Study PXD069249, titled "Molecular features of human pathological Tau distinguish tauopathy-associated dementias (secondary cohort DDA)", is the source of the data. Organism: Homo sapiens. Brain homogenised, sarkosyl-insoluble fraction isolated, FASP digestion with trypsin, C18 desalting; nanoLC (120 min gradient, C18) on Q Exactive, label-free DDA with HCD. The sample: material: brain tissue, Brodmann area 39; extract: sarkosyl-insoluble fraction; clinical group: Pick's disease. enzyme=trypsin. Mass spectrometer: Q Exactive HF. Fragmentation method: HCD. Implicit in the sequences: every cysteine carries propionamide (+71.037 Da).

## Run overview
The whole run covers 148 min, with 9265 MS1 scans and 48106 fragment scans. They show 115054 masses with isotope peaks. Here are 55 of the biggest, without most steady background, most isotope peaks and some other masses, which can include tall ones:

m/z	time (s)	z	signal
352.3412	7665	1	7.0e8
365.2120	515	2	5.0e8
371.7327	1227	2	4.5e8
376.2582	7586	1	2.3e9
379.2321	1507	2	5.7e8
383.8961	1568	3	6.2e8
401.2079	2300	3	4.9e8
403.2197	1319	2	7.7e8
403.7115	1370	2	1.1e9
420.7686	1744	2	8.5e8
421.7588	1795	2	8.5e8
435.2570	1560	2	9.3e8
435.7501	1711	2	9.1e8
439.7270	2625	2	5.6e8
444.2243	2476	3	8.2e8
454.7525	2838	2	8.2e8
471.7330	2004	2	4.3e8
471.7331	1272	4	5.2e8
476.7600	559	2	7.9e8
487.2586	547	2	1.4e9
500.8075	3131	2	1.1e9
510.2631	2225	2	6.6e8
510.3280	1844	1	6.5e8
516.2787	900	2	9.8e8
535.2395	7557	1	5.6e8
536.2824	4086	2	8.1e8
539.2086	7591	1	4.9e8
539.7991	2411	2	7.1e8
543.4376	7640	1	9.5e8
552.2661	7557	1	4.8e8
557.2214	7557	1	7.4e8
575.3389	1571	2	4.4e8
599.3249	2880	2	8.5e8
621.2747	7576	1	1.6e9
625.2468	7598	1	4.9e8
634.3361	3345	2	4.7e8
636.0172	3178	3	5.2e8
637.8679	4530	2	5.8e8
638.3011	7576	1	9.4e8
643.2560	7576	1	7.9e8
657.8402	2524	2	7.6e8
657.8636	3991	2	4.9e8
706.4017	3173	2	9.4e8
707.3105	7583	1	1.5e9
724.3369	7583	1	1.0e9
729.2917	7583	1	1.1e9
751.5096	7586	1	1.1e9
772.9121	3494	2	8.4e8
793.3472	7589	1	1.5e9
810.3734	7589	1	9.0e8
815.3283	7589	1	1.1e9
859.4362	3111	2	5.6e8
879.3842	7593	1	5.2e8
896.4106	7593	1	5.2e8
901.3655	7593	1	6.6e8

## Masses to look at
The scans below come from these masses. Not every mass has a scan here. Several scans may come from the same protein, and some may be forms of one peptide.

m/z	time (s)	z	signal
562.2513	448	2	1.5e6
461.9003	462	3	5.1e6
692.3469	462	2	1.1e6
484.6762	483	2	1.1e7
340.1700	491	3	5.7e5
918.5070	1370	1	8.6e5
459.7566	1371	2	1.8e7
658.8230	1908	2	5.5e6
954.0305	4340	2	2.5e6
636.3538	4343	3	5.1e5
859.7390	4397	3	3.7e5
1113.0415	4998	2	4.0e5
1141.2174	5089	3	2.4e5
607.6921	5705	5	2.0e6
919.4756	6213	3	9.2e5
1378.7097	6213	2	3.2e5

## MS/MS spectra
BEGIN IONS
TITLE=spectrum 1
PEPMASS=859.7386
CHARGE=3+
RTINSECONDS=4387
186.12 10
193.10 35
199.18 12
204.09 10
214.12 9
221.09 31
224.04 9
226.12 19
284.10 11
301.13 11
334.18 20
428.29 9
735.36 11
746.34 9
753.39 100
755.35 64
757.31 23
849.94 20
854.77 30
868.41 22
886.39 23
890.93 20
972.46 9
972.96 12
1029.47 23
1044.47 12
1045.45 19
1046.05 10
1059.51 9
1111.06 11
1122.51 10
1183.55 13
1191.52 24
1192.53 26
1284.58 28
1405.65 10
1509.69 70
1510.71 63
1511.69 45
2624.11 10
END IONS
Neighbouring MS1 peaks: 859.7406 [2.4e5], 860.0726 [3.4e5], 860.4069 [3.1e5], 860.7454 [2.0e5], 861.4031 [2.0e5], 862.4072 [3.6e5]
Possible identities:
1) GYIWNYGTLPQTWEDPHEKDK (99%)
Marked peaks: 193.10 (a2) | 221.09 (b2) | 226.12 (int(PQ)) | 301.13 (int(WN)) | 334.18 (b3) | 746.34 (y12-H2O++) | 753.39 (y6) | 755.35 (y12++) | 757.31 (int(PQTWED)) | 868.41 (y7) | 890.93 (y15++) | 972.46 (y16++) | 972.96 (y16++ iso1) | 1029.47 (y17++) | 1122.51 (y18++) | 1183.55 (y9) | 1284.58 (y10) | 1509.69 (y12)

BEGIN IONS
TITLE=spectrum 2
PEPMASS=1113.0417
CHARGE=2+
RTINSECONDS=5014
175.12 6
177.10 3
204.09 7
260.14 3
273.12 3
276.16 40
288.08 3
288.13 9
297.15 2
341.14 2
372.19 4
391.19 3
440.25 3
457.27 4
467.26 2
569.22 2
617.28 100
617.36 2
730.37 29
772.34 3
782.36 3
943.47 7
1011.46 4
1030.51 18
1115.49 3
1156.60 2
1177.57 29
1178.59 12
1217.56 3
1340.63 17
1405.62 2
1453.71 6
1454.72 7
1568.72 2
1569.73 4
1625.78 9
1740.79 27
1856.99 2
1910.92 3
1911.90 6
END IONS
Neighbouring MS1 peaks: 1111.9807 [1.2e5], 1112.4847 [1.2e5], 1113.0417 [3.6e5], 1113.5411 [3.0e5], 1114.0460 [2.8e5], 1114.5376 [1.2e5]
Possible identities:
1) VSQGLN(deam)GDLYFSNVLPEDTR (99%)
Marked peaks: 175.12 (y1) | 273.12 (int(SQG)) | 276.16 (y2) | 288.08 (int(N(deam)GD)) | 297.15 (b3-H2O) | 372.19 (b4) | 391.19 (y3) | 467.26 (b5-H2O) | 617.28 (y5) | 730.37 (y6) | 772.34 (b8) | 943.47 (y8) | 1011.46 (y18-NH3++) | 1030.51 (y9) | 1177.57 (y10) | 1340.63 (y11) | 1453.71 (y12) | 1454.72 (y12 iso1) | 1568.72 (y13) | 1569.73 (y13 iso1) | 1625.78 (y14) | 1740.79 (y15) | 1910.92 (y17)

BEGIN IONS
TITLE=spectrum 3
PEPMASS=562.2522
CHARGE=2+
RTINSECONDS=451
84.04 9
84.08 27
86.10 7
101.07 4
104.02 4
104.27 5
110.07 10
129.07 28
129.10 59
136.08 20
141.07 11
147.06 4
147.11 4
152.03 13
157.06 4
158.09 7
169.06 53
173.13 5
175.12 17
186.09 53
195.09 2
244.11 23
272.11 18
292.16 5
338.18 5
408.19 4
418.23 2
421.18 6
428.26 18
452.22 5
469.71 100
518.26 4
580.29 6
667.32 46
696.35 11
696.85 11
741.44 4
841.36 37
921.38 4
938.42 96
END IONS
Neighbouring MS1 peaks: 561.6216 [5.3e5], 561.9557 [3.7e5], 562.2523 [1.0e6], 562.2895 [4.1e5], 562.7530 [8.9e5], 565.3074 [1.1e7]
Possible identities:
1) GQPCSQNYR (99%)
Marked peaks: 84.04 (imm Q-NH3) | 101.07 (imm Q) | 136.08 (imm Y) | 158.09 (a2) | 169.06 (b2-NH3) | 175.12 (y1) | 186.09 (b2) | 244.11 (int(PC-CO)) | 272.11 (int(PC)) | 338.18 (y2) | 421.18 (y6++) | 452.22 (y3) | 469.71 (y7++) | 580.29 (y4) | 667.32 (y5) | 841.36 (y6) | 938.42 (y7)

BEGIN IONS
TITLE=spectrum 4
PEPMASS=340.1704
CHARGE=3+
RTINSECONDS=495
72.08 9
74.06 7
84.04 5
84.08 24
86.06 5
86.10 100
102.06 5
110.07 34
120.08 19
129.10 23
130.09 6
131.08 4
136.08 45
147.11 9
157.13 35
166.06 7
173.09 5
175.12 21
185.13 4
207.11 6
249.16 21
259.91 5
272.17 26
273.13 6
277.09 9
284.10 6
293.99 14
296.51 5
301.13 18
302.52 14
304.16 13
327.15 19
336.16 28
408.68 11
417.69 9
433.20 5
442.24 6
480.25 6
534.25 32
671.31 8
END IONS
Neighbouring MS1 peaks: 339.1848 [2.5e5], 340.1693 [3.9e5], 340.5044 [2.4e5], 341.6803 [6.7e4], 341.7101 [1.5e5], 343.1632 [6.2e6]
Possible identities:
1) ALYHTEER (99%)
Marked peaks: 74.06 (imm T) | 84.04 (imm E-H2O) | 86.10 (imm L/I) | 102.06 (imm E) | 110.07 (imm H) | 136.08 (imm Y) | 157.13 (a2) | 175.12 (y1) | 185.13 (b2) | 273.13 (int(YH-CO)) | 301.13 (int(YH)) | 304.16 (y2) | 327.15 (y5-H2O++) | 336.16 (y5++) | 408.68 (y6-H2O++) | 417.69 (y6++) | 433.20 (y3) | 534.25 (y4) | 671.31 (y5)

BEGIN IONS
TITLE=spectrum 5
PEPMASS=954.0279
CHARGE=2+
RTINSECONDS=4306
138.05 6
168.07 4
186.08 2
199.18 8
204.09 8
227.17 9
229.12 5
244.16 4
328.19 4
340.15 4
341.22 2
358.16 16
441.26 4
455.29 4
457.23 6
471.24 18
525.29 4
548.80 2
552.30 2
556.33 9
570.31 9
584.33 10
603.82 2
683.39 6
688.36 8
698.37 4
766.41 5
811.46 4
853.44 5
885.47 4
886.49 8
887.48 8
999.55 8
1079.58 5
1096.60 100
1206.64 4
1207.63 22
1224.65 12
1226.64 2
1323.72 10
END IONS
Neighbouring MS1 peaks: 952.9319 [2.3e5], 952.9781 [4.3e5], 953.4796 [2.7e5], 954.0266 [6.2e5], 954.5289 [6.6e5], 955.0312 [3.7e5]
Possible identities:
1) LLEDLVQPPTITQQSPK (99%)
Marked peaks: 199.18 (a2) | 227.17 (b2) | 229.12 (int(DL)) | 244.16 (y2) | 328.19 (int(DLV)) | 340.15 (int(LED-H2O)) | 341.22 (int(LVQ)) | 358.16 (int(LED)) | 457.23 (int(EDLV)) | 471.24 (b4) | 548.80 (y10++) | 556.33 (a5) | 584.33 (b5) | 603.82 (y11-H2O++) | 683.39 (b6) | 688.36 (y6) | 811.46 (b7) | 1096.60 (y10) | 1206.64 (y11-H2O) | 1207.63 (y11-NH3) | 1224.65 (y11) | 1323.72 (y12)

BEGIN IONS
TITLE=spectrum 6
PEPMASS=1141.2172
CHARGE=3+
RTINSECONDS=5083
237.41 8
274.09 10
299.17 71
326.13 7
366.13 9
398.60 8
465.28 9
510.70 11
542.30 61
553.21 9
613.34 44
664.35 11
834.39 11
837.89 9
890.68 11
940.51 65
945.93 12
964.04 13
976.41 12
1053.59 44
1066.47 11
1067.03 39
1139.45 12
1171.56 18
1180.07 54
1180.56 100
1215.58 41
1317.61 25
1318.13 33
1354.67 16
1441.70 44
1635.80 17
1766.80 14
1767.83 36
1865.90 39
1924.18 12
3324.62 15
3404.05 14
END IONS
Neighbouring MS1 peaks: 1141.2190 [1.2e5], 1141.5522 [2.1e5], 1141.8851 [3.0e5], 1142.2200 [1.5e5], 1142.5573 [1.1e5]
Possible identities:
1) VQALNDM(ox)GFAPEPAVVMGHSGEDLPMVAPGNVR (90%)
Marked peaks: 299.17 (b3) | 326.13 (int(MGH)) | 542.30 (y5) | 613.34 (y6) | 940.51 (y9) | 1053.59 (y10) | 1067.03 (y21++) | 1171.56 (y23-NH3++) | 1180.07 (y23++) | 1354.67 (y13) | 1441.70 (y14) | 1635.80 (y16) | 1766.80 (y17) | 1865.90 (y18)

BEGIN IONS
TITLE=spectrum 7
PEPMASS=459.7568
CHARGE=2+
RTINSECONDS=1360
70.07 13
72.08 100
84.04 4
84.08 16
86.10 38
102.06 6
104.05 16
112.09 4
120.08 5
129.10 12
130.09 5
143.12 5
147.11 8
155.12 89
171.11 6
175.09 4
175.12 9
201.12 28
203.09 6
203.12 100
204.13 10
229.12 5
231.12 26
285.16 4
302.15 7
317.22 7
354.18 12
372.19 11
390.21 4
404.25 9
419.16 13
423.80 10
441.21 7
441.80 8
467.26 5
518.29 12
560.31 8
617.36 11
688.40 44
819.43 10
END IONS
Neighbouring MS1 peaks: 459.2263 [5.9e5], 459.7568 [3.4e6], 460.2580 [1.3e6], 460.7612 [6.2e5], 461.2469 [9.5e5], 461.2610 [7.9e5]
Possible identities:
1) VMAVNSIGK (99%)
Marked peaks: 72.08 (imm V) | 84.08 (imm K-NH3) | 86.10 (imm L/I) | 104.05 (imm M) | 129.10 (y1-H2O) | 130.09 (y1-NH3) | 143.12 (int(AV-CO)) | 147.11 (y1) | 171.11 (int(AV)) | 201.12 (int(SI)) | 203.12 (a2) | 204.13 (y2) | 231.12 (b2) | 285.16 (int(AVN)) | 302.15 (b3) | 317.22 (y3) | 372.19 (int(AVNS)) | 404.25 (y4) | 518.29 (y5) | 617.36 (y6) | 688.40 (y7) | 819.43 (y8)

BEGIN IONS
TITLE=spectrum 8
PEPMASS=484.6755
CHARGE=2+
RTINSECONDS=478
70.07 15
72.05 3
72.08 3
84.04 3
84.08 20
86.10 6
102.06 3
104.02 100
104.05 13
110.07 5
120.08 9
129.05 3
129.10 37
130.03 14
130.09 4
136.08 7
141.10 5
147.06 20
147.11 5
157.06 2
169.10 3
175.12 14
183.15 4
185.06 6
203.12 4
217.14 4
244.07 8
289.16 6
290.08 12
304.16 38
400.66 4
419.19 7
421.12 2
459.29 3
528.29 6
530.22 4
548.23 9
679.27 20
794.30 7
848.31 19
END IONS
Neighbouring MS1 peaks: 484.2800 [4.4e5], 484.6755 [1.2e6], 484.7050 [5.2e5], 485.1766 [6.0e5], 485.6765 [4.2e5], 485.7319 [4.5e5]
Possible identities:
1) CDMEDER (99%)
Marked peaks: 84.04 (imm E-H2O) | 102.06 (imm E) | 104.05 (imm M) | 147.06 (a1) | 175.12 (y1) | 290.08 (b2) | 304.16 (y2) | 419.19 (y3) | 421.12 (b3) | 530.22 (y4-H2O) | 548.23 (y4) | 679.27 (y5) | 794.30 (y6)

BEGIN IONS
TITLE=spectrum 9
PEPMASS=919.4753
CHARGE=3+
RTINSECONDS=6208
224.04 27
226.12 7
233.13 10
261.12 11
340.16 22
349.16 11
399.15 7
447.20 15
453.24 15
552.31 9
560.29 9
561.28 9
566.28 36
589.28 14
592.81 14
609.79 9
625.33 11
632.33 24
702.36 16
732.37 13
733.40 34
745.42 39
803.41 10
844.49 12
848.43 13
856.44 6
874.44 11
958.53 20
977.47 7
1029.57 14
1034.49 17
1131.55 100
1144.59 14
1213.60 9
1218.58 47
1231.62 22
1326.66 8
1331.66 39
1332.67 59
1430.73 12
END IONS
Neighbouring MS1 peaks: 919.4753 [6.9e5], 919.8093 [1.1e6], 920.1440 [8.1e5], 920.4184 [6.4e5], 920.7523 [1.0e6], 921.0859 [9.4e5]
Possible identities:
1) AAPYWITAPQNLVLSPGEDGTLICR (99%)
Marked peaks: 226.12 (int(PQ)) | 233.13 (int(PY-CO)) | 261.12 (int(PY)) | 340.16 (int(PQN)) | 349.16 (y2) | 399.15 (int(PGED)) | 447.20 (int(PYW)) | 453.24 (int(PQNL)) | 552.31 (int(PQNLV)) | 560.29 (int(PYWI)) | 561.28 (a5) | 566.28 (y10++) | 589.28 (b5) | 609.79 (y11++) | 702.36 (b6) | 732.37 (int(PYWITA)) | 733.40 (y6) | 803.41 (b7) | 848.43 (y7) | 856.44 (b8-H2O) | 874.44 (b8) | 977.47 (y8) | 1034.49 (y9) | 1131.55 (y10) | 1213.60 (b11) | 1218.58 (y11) | 1331.66 (y12) | 1332.67 (y12 iso1) | 1430.73 (y13)

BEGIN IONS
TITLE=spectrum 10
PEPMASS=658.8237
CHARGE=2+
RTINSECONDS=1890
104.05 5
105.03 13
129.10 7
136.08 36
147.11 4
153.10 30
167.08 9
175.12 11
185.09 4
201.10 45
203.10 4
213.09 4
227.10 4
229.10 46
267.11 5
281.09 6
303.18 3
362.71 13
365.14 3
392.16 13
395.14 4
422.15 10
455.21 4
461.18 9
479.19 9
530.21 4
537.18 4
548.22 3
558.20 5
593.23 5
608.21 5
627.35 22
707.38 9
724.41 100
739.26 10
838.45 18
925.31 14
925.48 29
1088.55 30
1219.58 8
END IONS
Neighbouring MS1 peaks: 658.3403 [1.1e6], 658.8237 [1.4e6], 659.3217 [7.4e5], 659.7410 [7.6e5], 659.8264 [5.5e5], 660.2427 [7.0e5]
Possible identities:
1) PMYSNPPLNGAR (99%)
Marked peaks: 104.05 (imm M) | 136.08 (imm Y) | 175.12 (y1) | 201.10 (a2) | 229.10 (b2) | 303.18 (y3) | 362.71 (y7++) | 365.14 (int(YSN)) | 392.16 (b3) | 461.18 (b4-H2O) | 479.19 (b4) | 593.23 (b5) | 627.35 (y6) | 707.38 (y7-NH3) | 724.41 (y7) | 838.45 (y8) | 925.48 (y9) | 1219.58 (y11)

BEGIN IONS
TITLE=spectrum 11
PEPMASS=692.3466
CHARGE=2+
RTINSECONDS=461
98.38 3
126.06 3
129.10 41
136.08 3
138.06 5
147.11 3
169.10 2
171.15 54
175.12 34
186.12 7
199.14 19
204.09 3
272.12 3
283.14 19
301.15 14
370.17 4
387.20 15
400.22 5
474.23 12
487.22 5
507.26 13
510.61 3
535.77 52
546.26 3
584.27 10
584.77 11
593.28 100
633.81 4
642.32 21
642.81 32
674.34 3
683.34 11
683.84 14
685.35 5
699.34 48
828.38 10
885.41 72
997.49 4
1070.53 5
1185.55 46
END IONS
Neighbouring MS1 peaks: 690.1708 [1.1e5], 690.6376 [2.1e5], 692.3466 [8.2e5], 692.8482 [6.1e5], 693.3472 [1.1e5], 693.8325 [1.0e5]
Possible identities:
1) VVN(deam)GKGEGPASPDR (99%)
Marked peaks: 169.10 (int(PA)) | 171.15 (a2) | 175.12 (y1) | 186.12 (int(GK)) | 199.14 (b2) | 272.12 (int(VN(deam)G)) | 301.15 (int(N(deam)GK)) | 370.17 (y3-NH3) | 387.20 (y3) | 400.22 (int(VN(deam)GK)) | 474.23 (y4) | 507.26 (y10++) | 535.77 (y11++) | 584.27 (y12-H2O++) | 584.77 (y12-NH3++) | 593.28 (y12++) | 633.81 (y13-H2O++) | 642.32 (y6) | 642.81 (y13++) | 683.34 (p-H2O++) | 683.84 (p-H2O++ iso1) | 685.35 (b7) | 699.34 (y7) | 828.38 (y8) | 885.41 (y9) | 997.49 (b11) | 1070.53 (y11) | 1185.55 (y12)

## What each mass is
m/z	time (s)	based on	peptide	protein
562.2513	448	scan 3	GQPCSQNYR	PPA2
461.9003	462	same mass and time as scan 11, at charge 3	VVN(deam)GKGEGPASPDR	NRCAM
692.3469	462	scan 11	VVN(deam)GKGEGPASPDR	NRCAM
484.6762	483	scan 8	CDMEDER	RAB3A (or a close relative)
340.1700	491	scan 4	ALYHTEER	PPA2
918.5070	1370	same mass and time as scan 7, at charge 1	VMAVNSIGK	NRCAM
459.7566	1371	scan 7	VMAVNSIGK	NRCAM
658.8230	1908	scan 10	PMYSNPPLNGAR	GOT2
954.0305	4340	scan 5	LLEDLVQPPTITQQSPK	NRCAM
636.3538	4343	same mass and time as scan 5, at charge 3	LLEDLVQPPTITQQSPK	NRCAM
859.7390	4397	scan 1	GYIWNYGTLPQTWEDPHEKDK	PPA2
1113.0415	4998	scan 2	VSQGLN(deam)GDLYFSNVLPEDTR	NRCAM
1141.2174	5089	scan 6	VQALNDM(ox)GFAPEPAVVMGHSGEDLPMVAPGNVR	NRCAM
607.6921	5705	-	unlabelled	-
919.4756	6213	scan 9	AAPYWITAPQNLVLSPGEDGTLICR	NRCAM
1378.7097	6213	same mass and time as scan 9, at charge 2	AAPYWITAPQNLVLSPGEDGTLICR	NRCAM

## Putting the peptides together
- Scans 1, 3 and 4: 3 peptides of Inorganic pyrophosphatase 2, mitochondrial (PPA2, Q9H2U2). These scans cover residues 33-49 and 137-157 of its 334 residues.
- Scans 2, 5, 6, 7, 9 and 11: 6 peptides of Neuronal cell adhesion molecule (NRCAM, Q92823). These scans cover residues 38-54, 194-213, 359-383, 721-729, 821-853 and 930-943 of its 1304 residues.